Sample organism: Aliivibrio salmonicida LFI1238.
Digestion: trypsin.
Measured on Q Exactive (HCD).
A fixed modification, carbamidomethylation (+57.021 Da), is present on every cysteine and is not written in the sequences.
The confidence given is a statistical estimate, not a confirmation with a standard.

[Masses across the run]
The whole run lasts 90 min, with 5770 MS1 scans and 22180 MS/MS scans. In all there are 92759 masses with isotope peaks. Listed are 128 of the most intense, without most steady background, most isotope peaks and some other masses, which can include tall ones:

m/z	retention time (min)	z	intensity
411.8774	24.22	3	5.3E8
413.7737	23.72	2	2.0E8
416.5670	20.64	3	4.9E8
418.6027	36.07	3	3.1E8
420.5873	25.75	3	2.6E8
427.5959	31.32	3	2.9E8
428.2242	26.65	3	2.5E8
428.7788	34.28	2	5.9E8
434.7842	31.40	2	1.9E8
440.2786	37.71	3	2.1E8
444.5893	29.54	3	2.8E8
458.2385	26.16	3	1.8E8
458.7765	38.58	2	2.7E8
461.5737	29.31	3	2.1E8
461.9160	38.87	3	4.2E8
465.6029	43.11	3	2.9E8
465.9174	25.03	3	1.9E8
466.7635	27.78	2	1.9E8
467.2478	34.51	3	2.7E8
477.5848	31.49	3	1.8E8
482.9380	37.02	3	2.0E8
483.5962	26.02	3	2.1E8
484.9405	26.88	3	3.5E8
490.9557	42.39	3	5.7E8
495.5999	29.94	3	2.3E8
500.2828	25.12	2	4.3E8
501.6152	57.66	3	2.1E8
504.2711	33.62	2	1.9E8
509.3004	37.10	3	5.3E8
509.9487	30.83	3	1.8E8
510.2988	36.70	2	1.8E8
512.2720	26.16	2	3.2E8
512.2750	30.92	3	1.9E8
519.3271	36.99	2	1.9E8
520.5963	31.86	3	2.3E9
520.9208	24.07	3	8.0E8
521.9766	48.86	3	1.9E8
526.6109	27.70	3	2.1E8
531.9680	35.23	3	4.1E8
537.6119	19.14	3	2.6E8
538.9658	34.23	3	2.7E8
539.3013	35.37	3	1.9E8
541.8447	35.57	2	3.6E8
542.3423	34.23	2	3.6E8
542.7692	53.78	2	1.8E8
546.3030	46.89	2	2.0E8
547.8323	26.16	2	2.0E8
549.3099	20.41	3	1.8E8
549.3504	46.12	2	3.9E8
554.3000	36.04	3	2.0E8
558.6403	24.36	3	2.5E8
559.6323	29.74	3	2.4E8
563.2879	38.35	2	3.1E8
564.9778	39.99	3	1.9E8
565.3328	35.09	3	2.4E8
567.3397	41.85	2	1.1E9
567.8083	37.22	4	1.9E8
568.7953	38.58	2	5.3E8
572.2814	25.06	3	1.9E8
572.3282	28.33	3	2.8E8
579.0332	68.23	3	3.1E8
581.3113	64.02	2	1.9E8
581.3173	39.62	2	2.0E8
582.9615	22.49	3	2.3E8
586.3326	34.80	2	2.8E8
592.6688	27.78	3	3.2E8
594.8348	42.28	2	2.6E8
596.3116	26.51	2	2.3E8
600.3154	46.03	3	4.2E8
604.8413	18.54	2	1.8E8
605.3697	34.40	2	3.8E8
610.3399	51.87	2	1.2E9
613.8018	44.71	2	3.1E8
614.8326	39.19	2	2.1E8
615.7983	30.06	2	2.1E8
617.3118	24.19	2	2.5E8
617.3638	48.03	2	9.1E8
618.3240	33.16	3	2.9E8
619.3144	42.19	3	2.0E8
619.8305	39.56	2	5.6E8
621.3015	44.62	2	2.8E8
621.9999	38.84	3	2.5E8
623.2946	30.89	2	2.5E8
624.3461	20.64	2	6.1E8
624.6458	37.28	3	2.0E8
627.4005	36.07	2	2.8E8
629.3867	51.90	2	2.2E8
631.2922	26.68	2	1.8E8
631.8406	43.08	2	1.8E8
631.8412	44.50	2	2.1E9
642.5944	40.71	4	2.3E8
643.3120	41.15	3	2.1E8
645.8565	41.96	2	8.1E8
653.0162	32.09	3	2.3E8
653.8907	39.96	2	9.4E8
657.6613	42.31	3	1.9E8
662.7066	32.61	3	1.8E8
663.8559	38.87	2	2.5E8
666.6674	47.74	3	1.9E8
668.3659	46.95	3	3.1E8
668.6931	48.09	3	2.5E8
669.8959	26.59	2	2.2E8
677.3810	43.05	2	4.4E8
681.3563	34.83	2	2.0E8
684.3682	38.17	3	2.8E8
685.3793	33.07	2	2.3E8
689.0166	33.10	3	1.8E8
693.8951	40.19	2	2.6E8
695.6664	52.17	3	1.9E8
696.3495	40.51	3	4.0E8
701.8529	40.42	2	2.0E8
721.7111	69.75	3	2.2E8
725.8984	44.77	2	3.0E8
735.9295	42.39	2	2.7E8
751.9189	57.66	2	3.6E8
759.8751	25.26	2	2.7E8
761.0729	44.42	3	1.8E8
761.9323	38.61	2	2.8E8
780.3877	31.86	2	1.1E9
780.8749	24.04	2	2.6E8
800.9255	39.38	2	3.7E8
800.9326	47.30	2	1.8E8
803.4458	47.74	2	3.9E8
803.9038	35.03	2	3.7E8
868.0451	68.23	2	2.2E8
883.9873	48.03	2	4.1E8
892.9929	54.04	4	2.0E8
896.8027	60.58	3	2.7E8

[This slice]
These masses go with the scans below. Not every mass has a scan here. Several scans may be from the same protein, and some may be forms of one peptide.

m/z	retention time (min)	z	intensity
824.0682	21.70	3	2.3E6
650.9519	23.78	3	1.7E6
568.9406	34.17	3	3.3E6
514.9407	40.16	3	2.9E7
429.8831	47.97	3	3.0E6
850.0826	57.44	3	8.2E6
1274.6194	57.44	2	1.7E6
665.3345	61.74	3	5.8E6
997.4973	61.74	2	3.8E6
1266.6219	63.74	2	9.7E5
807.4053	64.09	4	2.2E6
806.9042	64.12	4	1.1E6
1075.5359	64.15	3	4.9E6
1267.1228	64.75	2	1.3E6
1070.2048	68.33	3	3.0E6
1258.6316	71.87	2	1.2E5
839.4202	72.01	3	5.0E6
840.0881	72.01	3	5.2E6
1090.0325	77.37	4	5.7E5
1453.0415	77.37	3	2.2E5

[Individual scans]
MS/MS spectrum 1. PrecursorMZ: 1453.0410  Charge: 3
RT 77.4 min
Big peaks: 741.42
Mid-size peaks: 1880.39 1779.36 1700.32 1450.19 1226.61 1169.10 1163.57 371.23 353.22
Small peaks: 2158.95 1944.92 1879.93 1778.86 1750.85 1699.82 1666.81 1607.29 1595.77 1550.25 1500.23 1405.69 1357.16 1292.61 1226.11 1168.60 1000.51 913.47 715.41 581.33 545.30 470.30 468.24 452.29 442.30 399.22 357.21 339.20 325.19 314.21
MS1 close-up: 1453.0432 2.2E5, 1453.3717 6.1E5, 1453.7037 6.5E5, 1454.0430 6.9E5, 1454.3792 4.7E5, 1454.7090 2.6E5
Peptide: TVIGVESDGTGELTVGEFDDSVRDLVNFLEYSGDPVQLER, probability 0.90
Protein: Ubiquinol--cytochrome c reductase, cytochrome C1 (VSAL_I2660, B6ELJ1)
Labelled peaks: 741.42 y6; 371.23 b4; 1779.36 y32^2 iso1; 1169.10 y20^2 iso1; 353.22 b4-H2O; 1700.32 y30^2 iso1; 1450.19 y25^2; 1163.57 y10; 1226.61 y21^2 iso1; 1168.60 y20^2; 1000.51 y9; 452.29 b5-H2O; 1292.61 y11; 1778.86 y32^2; 1550.25 y27^2; 1226.11 y21^2; 1666.81 y14; 399.22 internal IGVE; 913.47 y8; 1405.69 y12; 1699.82 y30^2; 442.30 a5; 470.30 b5; 1357.16 y23^2; 314.21 b3; 545.30 y4; 325.19 internal PVQ; 581.33 b6-H2O

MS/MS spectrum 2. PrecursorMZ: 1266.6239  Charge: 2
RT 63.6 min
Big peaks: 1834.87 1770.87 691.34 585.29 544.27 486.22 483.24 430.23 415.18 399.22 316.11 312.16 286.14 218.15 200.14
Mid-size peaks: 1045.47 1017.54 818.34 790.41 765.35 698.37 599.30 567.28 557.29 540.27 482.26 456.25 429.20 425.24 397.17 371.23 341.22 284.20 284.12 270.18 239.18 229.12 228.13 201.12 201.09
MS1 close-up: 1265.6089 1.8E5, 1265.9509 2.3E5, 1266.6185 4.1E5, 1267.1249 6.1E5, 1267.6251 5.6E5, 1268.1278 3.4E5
Peptide: VAEDLGIPVDLM(ox)MDNLVFNPDAK, probability 0.50; or VAEDLGIPVDLMM(ox)DNLVFNPDAK, probability 0.40
Same sequence; the site is what is uncertain.
Protein: Ubiquinol--cytochrome c reductase, cytochrome C1 (VSAL_I2660, B6ELJ1)
Labelled peaks under the best match: 430.23 y4; 585.29 b6; 1770.87 y16-CH4SO; 316.11 internal AED; 286.14 internal DLG; 691.34 y6; 1834.87 y16; 415.18 b4; 312.16 internal PVD; 200.14 y2-H2O; 218.15 y2; 399.22 internal DLGI; 544.27 y5; 228.13 internal NL; 229.12 internal DL; 397.17 b4-H2O; 201.12 y2-NH3; 790.41 y7; 284.20 internal LGI; 557.29 a6; 698.37 b7; 567.28 b6-H2O; 284.12 internal PDA; 425.24 internal IPVD; 1017.54 y9; 201.09 internal AE; 429.20 internal AEDL

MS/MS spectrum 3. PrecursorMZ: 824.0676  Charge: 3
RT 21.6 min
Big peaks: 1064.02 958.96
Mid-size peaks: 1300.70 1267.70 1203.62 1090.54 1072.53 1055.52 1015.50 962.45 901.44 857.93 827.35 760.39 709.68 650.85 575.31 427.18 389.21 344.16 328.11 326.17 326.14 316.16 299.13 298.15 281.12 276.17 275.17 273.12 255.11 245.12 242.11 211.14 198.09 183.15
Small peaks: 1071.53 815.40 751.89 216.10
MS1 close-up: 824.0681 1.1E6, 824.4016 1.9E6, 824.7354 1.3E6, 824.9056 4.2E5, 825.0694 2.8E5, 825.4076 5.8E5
Peptide: AGSGAPLDSANNDIRDQASLQNGAK, probability 0.90
Protein: Ubiquinol--cytochrome c reductase, cytochrome C1 (VSAL_I2660, B6ELJ1)
Labelled peaks: 1064.02 y20^2; 958.96 y18^2; 326.14 b5-H2O; 901.44 y17^2; 650.85 y12^2; 326.17 internal PLD; 183.15 internal PL-CO; 344.16 b5; 273.12 b4; 1055.52 y20-NH3^2; 316.16 a5; 1015.50 y19^2; 1090.54 y21-H2O^2; 255.11 b4-H2O; 389.21 y4; 275.17 y3; 211.14 internal PL; 1300.70 y12; 198.09 b3-H2O; 857.93 y16^2; 216.10 b3

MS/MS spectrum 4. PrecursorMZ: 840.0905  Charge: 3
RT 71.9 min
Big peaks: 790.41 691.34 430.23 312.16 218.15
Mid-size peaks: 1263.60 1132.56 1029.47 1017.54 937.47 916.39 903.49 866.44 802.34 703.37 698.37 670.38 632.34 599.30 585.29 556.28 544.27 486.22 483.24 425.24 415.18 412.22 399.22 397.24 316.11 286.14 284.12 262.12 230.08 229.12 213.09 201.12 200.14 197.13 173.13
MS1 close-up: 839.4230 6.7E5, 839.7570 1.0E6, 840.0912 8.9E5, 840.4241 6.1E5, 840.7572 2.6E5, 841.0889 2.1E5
Peptide: VAEDLGIPVDLMMDNLVFNPDAK with an M+2 precursor, probability 0.98
Protein: Ubiquinol--cytochrome c reductase, cytochrome C1 (VSAL_I2660, B6ELJ1)
Labelled peaks: 430.23 y4; 312.16 internal PVD; 691.34 y6; 790.41 y7; 218.15 y2; 544.27 y5; 425.24 internal IPVD; 585.29 b6; 698.37 b7; 286.14 internal DLG; 316.11 internal AED; 415.18 b4; 229.12 internal DL; 201.12 y2-NH3; 284.12 internal PDA; 556.28 internal PVDLM; 1263.60 y11; 1132.56 y10; 230.08 internal DN; 213.09 internal PD; 399.22 internal DLGI; 197.13 internal PV; 412.22 y4-H2O; 200.14 y2-H2O; 903.49 y8; 262.12 internal FN; 670.38 a7; 1017.54 y9

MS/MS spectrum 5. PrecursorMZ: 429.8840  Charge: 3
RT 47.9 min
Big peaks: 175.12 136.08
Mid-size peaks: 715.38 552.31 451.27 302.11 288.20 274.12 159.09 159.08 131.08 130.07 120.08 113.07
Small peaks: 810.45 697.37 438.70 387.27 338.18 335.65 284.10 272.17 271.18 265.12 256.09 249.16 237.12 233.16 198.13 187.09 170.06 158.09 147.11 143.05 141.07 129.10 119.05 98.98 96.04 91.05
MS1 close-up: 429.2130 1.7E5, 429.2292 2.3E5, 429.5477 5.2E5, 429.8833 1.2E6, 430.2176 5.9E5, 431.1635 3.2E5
Peptide: GTDWLYTYLR, probability 0.99
Protein: Ubiquinol--cytochrome c reductase, cytochrome C1 (VSAL_I2660, B6ELJ1)
Labelled peaks: 136.08 imm Y; 175.12 y1; 552.31 y4; 288.20 y2; 131.08 a2; 451.27 y3; 159.09 imm W; 274.12 internal DW-CO; 159.08 b2; 715.38 y5; 302.11 internal DW; 271.18 y2-NH3; 141.07 b2-H2O; 158.09 y1-NH3; 237.12 internal YT-CO; 697.37 y5-H2O; 256.09 b3-H2O; 265.12 internal YT; 810.45 y6-H2O

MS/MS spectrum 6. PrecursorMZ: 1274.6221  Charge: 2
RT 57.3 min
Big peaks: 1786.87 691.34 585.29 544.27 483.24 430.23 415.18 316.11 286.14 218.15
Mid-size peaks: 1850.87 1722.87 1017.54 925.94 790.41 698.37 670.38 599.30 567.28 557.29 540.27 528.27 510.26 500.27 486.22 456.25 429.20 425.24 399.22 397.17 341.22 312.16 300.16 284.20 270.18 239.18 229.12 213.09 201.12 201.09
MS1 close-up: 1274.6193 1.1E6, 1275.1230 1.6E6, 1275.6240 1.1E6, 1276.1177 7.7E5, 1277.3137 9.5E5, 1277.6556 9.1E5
Peptide: VAEDLGIPVDLM(ox)M(ox)DNLVFNPDAK, probability 0.99
Protein: Ubiquinol--cytochrome c reductase, cytochrome C1 (VSAL_I2660, B6ELJ1)
Labelled peaks: 430.23 y4; 585.29 b6; 1786.87 y16-CH4SO; 286.14 internal DLG; 316.11 internal AED; 218.15 y2; 691.34 y6; 415.18 b4; 544.27 y5; 312.16 internal PVD; 1850.87 y16; 399.22 internal DLGI; 397.17 b4-H2O; 284.20 internal LGI; 698.37 b7; 557.29 a6; 790.41 y7; 567.28 b6-H2O; 229.12 internal DL; 528.27 b5; 201.12 y2-NH3; 1017.54 y9; 500.27 a5; 300.16 b3; 201.09 internal AE; 425.24 internal IPVD; 213.09 internal PD; 670.38 a7; 510.26 b5-H2O; 429.20 internal AEDL; 925.94 y16^2

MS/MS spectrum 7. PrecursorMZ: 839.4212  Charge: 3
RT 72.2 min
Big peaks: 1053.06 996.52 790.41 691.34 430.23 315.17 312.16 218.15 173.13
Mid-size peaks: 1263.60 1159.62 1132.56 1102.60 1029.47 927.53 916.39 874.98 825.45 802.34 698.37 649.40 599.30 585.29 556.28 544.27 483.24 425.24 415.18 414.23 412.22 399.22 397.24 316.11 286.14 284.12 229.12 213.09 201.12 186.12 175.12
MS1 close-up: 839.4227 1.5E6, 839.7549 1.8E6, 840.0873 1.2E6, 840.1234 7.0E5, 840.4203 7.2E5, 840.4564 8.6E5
Relative to scan 6, the neutral mass is about 31.99 Da lighter. Recurring here: that scan's b4, b6, b7, y2, y4, y5, y6 and y7.
Peptide: VAEDLGIPVDLMMDNLVFNPDAK, probability 0.90
Protein: Ubiquinol--cytochrome c reductase, cytochrome C1 (VSAL_I2660, B6ELJ1)
Labelled peaks: 430.23 y4; 312.16 internal PVD; 691.34 y6; 790.41 y7; 315.17 y3-H2O; 218.15 y2; 201.12 y2-NH3; 544.27 y5; 425.24 internal IPVD; 698.37 b7; 585.29 b6; 286.14 internal DLG; 316.11 internal AED; 284.12 internal PDA; 415.18 b4; 1263.60 y11; 1132.56 y10; 229.12 internal DL; 556.28 internal PVDLM; 399.22 internal DLGI; 213.09 internal PD; 412.22 y4-H2O

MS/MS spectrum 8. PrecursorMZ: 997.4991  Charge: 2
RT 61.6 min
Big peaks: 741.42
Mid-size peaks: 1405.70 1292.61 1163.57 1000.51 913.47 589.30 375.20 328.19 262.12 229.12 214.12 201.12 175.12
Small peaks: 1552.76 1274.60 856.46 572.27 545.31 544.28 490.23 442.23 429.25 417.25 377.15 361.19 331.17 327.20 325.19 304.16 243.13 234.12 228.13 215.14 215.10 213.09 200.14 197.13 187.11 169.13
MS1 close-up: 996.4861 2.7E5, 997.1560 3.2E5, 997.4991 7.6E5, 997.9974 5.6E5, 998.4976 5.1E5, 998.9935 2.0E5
Relative to scan 1, the neutral mass is about 2363.12 Da lighter. Shared peaks include that scan's y4, y6, y8, y9, y10, y11 and y12.
Peptide: DLVNFLEYSGDPVQLER, probability 0.99
Protein: Ubiquinol--cytochrome c reductase, cytochrome C1 (VSAL_I2660, B6ELJ1)
Labelled peaks: 741.42 y6; 1163.57 y10; 229.12 b2; 1000.51 y9; 1292.61 y11; 201.12 a2; 1405.70 y12; 175.12 y1; 913.47 y8; 589.30 b5; 262.12 internal NF; 214.12 internal VN; 328.19 b3; 375.20 internal NFL; 234.12 internal NF-CO; 417.25 y3; 545.31 y4; 200.14 internal VQ-CO; 442.23 b4; 304.16 y2; 325.19 internal PVQ; 1552.76 y13; 361.19 internal VNF; 243.13 internal LE; 197.13 internal PV; 228.13 internal VQ; 1274.60 y11-H2O; 327.20 internal LVN; 856.46 y7; 169.13 internal PV-CO; 572.27 b5-NH3; 213.09 internal DP; 215.14 internal LE-CO

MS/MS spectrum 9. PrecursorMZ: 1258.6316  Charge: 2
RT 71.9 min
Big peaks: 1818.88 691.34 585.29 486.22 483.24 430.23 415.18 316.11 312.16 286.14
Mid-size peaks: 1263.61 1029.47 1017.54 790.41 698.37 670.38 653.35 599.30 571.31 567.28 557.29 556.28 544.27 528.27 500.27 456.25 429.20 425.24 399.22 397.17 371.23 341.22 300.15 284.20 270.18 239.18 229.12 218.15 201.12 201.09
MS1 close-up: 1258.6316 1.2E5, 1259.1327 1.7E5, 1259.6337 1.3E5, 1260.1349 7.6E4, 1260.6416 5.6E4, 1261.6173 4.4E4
The same neutral mass as scan 7, at another charge and at about the same time. Shared peaks include that scan's b6, b7, y2, y4, y5, y6, y7 and y11.
Peptide: VAEDLGIPVDLMMDNLVFNPDAK, probability 0.90
Protein: Ubiquinol--cytochrome c reductase, cytochrome C1 (VSAL_I2660, B6ELJ1)
Labelled peaks: 1818.88 y16; 585.29 b6; 430.23 y4; 286.14 internal DLG; 312.16 internal PVD; 316.11 internal AED; 415.18 b4; 691.34 y6; 544.27 y5; 218.15 y2; 425.24 internal IPVD; 399.22 internal DLGI; 397.17 b4-H2O; 284.20 internal LGI; 229.12 internal DL; 1017.54 y9; 698.37 b7; 557.29 a6; 201.12 y2-NH3; 790.41 y7; 201.09 internal AE; 567.28 b6-H2O; 528.27 b5; 670.38 a7; 500.27 a5; 300.15 b3; 429.20 internal AEDL; 1263.61 y11; 556.28 internal PVDLM

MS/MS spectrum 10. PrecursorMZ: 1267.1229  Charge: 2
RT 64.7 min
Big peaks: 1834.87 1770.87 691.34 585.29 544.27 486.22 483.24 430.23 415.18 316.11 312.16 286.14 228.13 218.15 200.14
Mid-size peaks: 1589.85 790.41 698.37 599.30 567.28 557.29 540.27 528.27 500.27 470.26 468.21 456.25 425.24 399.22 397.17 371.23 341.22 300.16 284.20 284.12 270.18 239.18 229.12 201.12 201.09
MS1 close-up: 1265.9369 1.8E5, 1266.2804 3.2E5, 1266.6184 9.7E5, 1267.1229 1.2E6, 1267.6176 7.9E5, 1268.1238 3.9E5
Peptide: VAEDLGIPVDLMM(ox)DNLVFNPDAK with an M+1 precursor, probability 0.45; or VAEDLGIPVDLM(ox)MDNLVFNPDAK with an M+1 precursor, probability 0.45
Same sequence; the site is what is uncertain.
Protein: Ubiquinol--cytochrome c reductase, cytochrome C1 (VSAL_I2660, B6ELJ1)
Labelled peaks under the best match: 430.23 y4; 585.29 b6; 200.14 y2-H2O; 1770.87 y16-CH4SO; 286.14 internal DLG; 1834.87 y16; 316.11 internal AED; 691.34 y6; 312.16 internal PVD; 415.18 b4; 228.13 internal NL; 544.27 y5; 218.15 y2; 425.24 internal IPVD; 399.22 internal DLGI; 284.20 internal LGI; 229.12 internal DL; 397.17 b4-H2O; 790.41 y7; 698.37 b7; 567.28 b6-H2O; 557.29 a6; 201.09 internal AE; 201.12 y2-NH3; 528.27 b5; 284.12 internal PDA; 300.16 b3; 500.27 a5

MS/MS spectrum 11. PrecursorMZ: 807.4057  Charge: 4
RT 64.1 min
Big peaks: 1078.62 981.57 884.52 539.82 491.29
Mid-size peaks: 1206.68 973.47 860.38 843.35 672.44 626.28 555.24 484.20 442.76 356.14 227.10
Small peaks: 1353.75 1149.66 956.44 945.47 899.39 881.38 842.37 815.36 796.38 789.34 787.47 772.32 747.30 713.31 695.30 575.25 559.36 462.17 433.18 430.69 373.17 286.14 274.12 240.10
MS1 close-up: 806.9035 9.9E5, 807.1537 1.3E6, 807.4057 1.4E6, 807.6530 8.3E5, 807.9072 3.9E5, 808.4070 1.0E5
Peptide: IGDLM(ox)ENAIPEEQAASWFGAPPPDLTLVAR with an M+2 precursor, probability 0.90
Protein: Ubiquinol--cytochrome c reductase, cytochrome C1 (VSAL_I2660, B6ELJ1)
Labelled peaks: 1078.62 y10; 539.82 y10^2; 491.29 y9^2; 884.52 y8; 981.57 y9; 484.20 internal PEEQ; 973.47 b9; 356.14 internal PEE; 860.38 b8; 672.44 y6; 227.10 internal PE; 843.35 b8-NH3; 1206.68 y12; 555.24 internal PEEQA; 626.28 internal PEEQAA; 442.76 y8^2; 956.44 b9-NH3; 1353.75 y13; 787.47 y7; 559.36 y5; 286.14 b3; 789.34 b7; 842.37 b8-H2O; 462.17 internal M(ox)ENA; 274.12 internal SW; 772.32 b7-NH3; 796.38 b8-CH4SO; 433.18 internal GDLM(ox); 945.47 a9; 1149.66 y11

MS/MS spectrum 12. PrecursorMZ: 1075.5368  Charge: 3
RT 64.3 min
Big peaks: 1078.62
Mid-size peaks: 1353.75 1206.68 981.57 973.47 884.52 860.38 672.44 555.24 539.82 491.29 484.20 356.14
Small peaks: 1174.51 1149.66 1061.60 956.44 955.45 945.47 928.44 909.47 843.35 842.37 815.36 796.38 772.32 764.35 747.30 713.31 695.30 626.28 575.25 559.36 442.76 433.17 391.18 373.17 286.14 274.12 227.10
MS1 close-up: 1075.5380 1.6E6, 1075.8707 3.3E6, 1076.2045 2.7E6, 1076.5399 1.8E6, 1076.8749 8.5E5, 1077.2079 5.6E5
Peptide: IGDLM(ox)ENAIPEEQAASWFGAPPPDLTLVAR, probability 0.90
Protein: Ubiquinol--cytochrome c reductase, cytochrome C1 (VSAL_I2660, B6ELJ1)
Labelled peaks: 1078.62 y10; 1206.68 y12; 539.82 y10^2; 973.47 b9; 491.29 y9^2; 672.44 y6; 484.20 internal PEEQ; 1353.75 y13; 884.52 y8; 981.57 y9; 555.24 internal PEEQA; 356.14 internal PEE; 860.38 b8; 843.35 b8-NH3; 956.44 b9-NH3; 626.28 internal PEEQAA; 227.10 internal PE; 1149.66 y11; 442.76 y8^2; 1061.60 y10-NH3; 945.47 a9; 955.45 b9-H2O; 286.14 b3; 909.47 b9-CH4SO; 433.17 internal GDLM(ox); 772.32 b7-NH3; 842.37 b8-H2O; 274.12 internal SW; 559.36 y5; 391.18 internal WFG; 796.38 b8-CH4SO

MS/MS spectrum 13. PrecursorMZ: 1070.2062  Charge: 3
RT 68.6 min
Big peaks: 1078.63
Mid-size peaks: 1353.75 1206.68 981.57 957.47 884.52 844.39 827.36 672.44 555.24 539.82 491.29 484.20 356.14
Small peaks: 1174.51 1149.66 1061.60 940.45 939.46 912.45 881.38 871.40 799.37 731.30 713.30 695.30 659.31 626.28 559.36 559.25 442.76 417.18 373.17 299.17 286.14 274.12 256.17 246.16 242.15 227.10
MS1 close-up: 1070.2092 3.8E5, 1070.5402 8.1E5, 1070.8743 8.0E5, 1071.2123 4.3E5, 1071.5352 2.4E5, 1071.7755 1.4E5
Against scan 12, this peptide measures about 15.99 Da lighter. Shared peaks include scan 12's y8^2, y9, y9^2, y10, y10^2, y11, y12 and y13. Moved by the same mass: that scan's b8 to 844.39, b9 to 957.47.
Peptide: IGDLMENAIPEEQAASWFGAPPPDLTLVAR, probability 0.90
Protein: Ubiquinol--cytochrome c reductase, cytochrome C1 (VSAL_I2660, B6ELJ1)
Labelled peaks: 1078.63 y10; 1206.68 y12; 539.82 y10^2; 491.29 y9^2; 672.44 y6; 957.47 b9; 1353.75 y13; 484.20 internal PEEQ; 884.52 y8; 981.57 y9; 844.39 b8; 555.24 internal PEEQA; 827.36 b8-NH3; 356.14 internal PEE; 626.28 internal PEEQAA; 227.10 internal PE; 940.45 b9-NH3; 286.14 b3; 1149.66 y11; 442.76 y8^2; 1061.60 y10-NH3; 274.12 internal SW; 559.36 y5; 939.46 b9-H2O; 246.16 y2; 299.17 internal NAI; 417.18 internal GDLM; 659.31 b6

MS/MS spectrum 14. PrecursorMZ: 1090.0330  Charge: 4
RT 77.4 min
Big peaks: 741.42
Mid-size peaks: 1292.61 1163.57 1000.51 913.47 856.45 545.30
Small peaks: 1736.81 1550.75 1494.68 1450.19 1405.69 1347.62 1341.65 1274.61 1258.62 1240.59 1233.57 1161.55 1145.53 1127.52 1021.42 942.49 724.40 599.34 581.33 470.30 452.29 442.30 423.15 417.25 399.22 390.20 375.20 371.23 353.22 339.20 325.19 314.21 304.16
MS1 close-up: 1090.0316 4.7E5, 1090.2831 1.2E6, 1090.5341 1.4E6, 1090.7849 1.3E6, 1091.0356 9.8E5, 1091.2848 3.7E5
The same neutral mass as scan 1, at another charge and at about the same time. The peaks in common include that scan's y4, y6, y8, y9, y10, y11, y12 and y25^2.
Peptide: TVIGVESDGTGELTVGEFDDSVRDLVNFLEYSGDPVQLER, probability 0.90
Protein: Ubiquinol--cytochrome c reductase, cytochrome C1 (VSAL_I2660, B6ELJ1)
Labelled peaks: 741.42 y6; 913.47 y8; 1000.51 y9; 1163.57 y10; 1292.61 y11; 856.45 y7; 545.30 y4; 417.25 y3; 371.23 b4; 304.16 y2; 470.30 b5; 1145.53 b12; 353.22 b4-H2O; 1405.69 y12; 452.29 b5-H2O; 375.20 internal NFL; 325.19 internal PVQ; 314.21 b3; 1450.19 y25^2; 442.30 a5; 423.15 internal YSGD; 1274.61 y11-H2O; 599.34 b6; 399.22 internal IGVE; 1341.65 b14-H2O; 390.20 internal FLE; 1258.62 b13; 724.40 y6-NH3; 581.33 b6-H2O; 1127.52 b12-H2O

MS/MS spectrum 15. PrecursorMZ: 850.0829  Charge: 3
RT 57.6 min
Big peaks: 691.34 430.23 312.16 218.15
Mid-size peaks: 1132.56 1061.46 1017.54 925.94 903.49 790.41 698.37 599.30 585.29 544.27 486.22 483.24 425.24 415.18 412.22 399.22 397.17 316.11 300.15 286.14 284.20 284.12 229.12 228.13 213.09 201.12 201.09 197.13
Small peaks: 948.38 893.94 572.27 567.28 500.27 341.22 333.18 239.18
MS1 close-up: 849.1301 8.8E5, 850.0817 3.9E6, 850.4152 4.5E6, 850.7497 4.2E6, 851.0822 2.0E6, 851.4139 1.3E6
The same neutral mass as scan 6, in a different charge state and at about the same time. Shared peaks include scan 6's b7, y2, y4, y5, y6, y7, y9 and y16^2.
Peptide: VAEDLGIPVDLM(ox)M(ox)DNLVFNPDAK, probability 0.98
Protein: Ubiquinol--cytochrome c reductase, cytochrome C1 (VSAL_I2660, B6ELJ1)
Labelled peaks: 430.23 y4; 312.16 internal PVD; 691.34 y6; 218.15 y2; 544.27 y5; 790.41 y7; 585.29 b6; 316.11 internal AED; 286.14 internal DLG; 415.18 b4; 425.24 internal IPVD; 197.13 internal PV; 284.12 internal PDA; 229.12 internal DL; 698.37 b7; 399.22 internal DLGI; 201.12 y2-NH3; 412.22 y4-H2O; 213.09 internal PD; 925.94 y16^2; 1132.56 y10; 300.15 b3; 903.49 y8; 201.09 internal AE; 397.17 b4-H2O; 228.13 internal NL; 1017.54 y9; 284.20 internal LGI; 567.28 b6-H2O; 893.94 y16-CH4SO^2; 333.18 y3; 572.27 internal PVDLM(ox)

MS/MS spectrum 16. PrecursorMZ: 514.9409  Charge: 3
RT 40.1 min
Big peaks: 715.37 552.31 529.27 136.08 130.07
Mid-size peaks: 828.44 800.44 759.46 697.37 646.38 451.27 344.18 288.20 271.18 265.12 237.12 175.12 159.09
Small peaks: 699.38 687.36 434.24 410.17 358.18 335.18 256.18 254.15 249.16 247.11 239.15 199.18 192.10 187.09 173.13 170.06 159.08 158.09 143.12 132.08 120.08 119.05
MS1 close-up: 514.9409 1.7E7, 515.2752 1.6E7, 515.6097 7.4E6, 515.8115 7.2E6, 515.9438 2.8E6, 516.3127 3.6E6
Compared with scan 5, the neutral mass is about 255.17 Da heavier. Shared peaks include scan 5's y1, y2, y3, y4 and y5.
Peptide: VRGTDWLYTYLR, probability 0.99
Protein: Ubiquinol--cytochrome c reductase, cytochrome C1 (VSAL_I2660, B6ELJ1)
Labelled peaks: 136.08 imm Y; 529.27 b5; 715.37 y5; 552.31 y4; 159.09 imm W; 175.12 y1; 451.27 y3; 828.44 b7; 237.12 internal YT-CO; 800.44 a7; 697.37 y5-H2O; 265.12 internal YT; 288.20 y2; 271.18 y2-NH3; 239.15 b2-NH3; 158.09 y1-NH3; 434.24 y3-NH3; 120.08 b2-NH3^2; 159.08 internal GT; 256.18 b2; 247.11 internal YT-H2O; 358.18 b6^2

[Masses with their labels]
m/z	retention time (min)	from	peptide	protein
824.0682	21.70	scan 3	AGSGAPLDSANNDIRDQASLQNGAK	Ubiquinol--cytochrome c reductase, cytochrome C1 (B6ELJ1)
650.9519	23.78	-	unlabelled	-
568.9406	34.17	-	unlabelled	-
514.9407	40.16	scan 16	VRGTDWLYTYLR	Ubiquinol--cytochrome c reductase, cytochrome C1 (B6ELJ1)
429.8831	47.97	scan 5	GTDWLYTYLR	Ubiquinol--cytochrome c reductase, cytochrome C1 (B6ELJ1)
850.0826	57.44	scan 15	VAEDLGIPVDLM(ox)M(ox)DNLVFNPDAK	Ubiquinol--cytochrome c reductase, cytochrome C1 (B6ELJ1)
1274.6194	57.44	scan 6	VAEDLGIPVDLM(ox)M(ox)DNLVFNPDAK	Ubiquinol--cytochrome c reductase, cytochrome C1 (B6ELJ1)
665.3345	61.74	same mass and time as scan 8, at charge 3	DLVNFLEYSGDPVQLER	Ubiquinol--cytochrome c reductase, cytochrome C1 (B6ELJ1)
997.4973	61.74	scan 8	DLVNFLEYSGDPVQLER	Ubiquinol--cytochrome c reductase, cytochrome C1 (B6ELJ1)
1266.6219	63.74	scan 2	VAEDLGIPVDLM(ox)MDNLVFNPDAK (site uncertain)	Ubiquinol--cytochrome c reductase, cytochrome C1 (B6ELJ1)
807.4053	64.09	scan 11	IGDLM(ox)ENAIPEEQAASWFGAPPPDLTLVAR with an M+2 precursor	Ubiquinol--cytochrome c reductase, cytochrome C1 (B6ELJ1)
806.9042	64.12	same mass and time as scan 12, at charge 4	IGDLM(ox)ENAIPEEQAASWFGAPPPDLTLVAR	Ubiquinol--cytochrome c reductase, cytochrome C1 (B6ELJ1)
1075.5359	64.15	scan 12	IGDLM(ox)ENAIPEEQAASWFGAPPPDLTLVAR	Ubiquinol--cytochrome c reductase, cytochrome C1 (B6ELJ1)
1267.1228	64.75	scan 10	VAEDLGIPVDLMM(ox)DNLVFNPDAK with an M+1 precursor (site uncertain)	Ubiquinol--cytochrome c reductase, cytochrome C1 (B6ELJ1)
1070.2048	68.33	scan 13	IGDLMENAIPEEQAASWFGAPPPDLTLVAR	Ubiquinol--cytochrome c reductase, cytochrome C1 (B6ELJ1)
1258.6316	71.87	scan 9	VAEDLGIPVDLMMDNLVFNPDAK	Ubiquinol--cytochrome c reductase, cytochrome C1 (B6ELJ1)
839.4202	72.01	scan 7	VAEDLGIPVDLMMDNLVFNPDAK	Ubiquinol--cytochrome c reductase, cytochrome C1 (B6ELJ1)
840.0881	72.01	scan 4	VAEDLGIPVDLMMDNLVFNPDAK with an M+2 precursor	Ubiquinol--cytochrome c reductase, cytochrome C1 (B6ELJ1)
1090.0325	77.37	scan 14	TVIGVESDGTGELTVGEFDDSVRDLVNFLEYSGDPVQLER	Ubiquinol--cytochrome c reductase, cytochrome C1 (B6ELJ1)
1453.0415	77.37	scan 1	TVIGVESDGTGELTVGEFDDSVRDLVNFLEYSGDPVQLER	Ubiquinol--cytochrome c reductase, cytochrome C1 (B6ELJ1)

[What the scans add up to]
- Scans 1, 2, 3, 4, 5, 6, 7, 8, 9, 10, 11, 12, 13, 14, 15 and 16: 7 peptides of Ubiquinol--cytochrome c reductase, cytochrome C1 (VSAL_I2660, B6ELJ1). These scans cover residues 19-43, 63-127 and 176-215 of its 245 residues.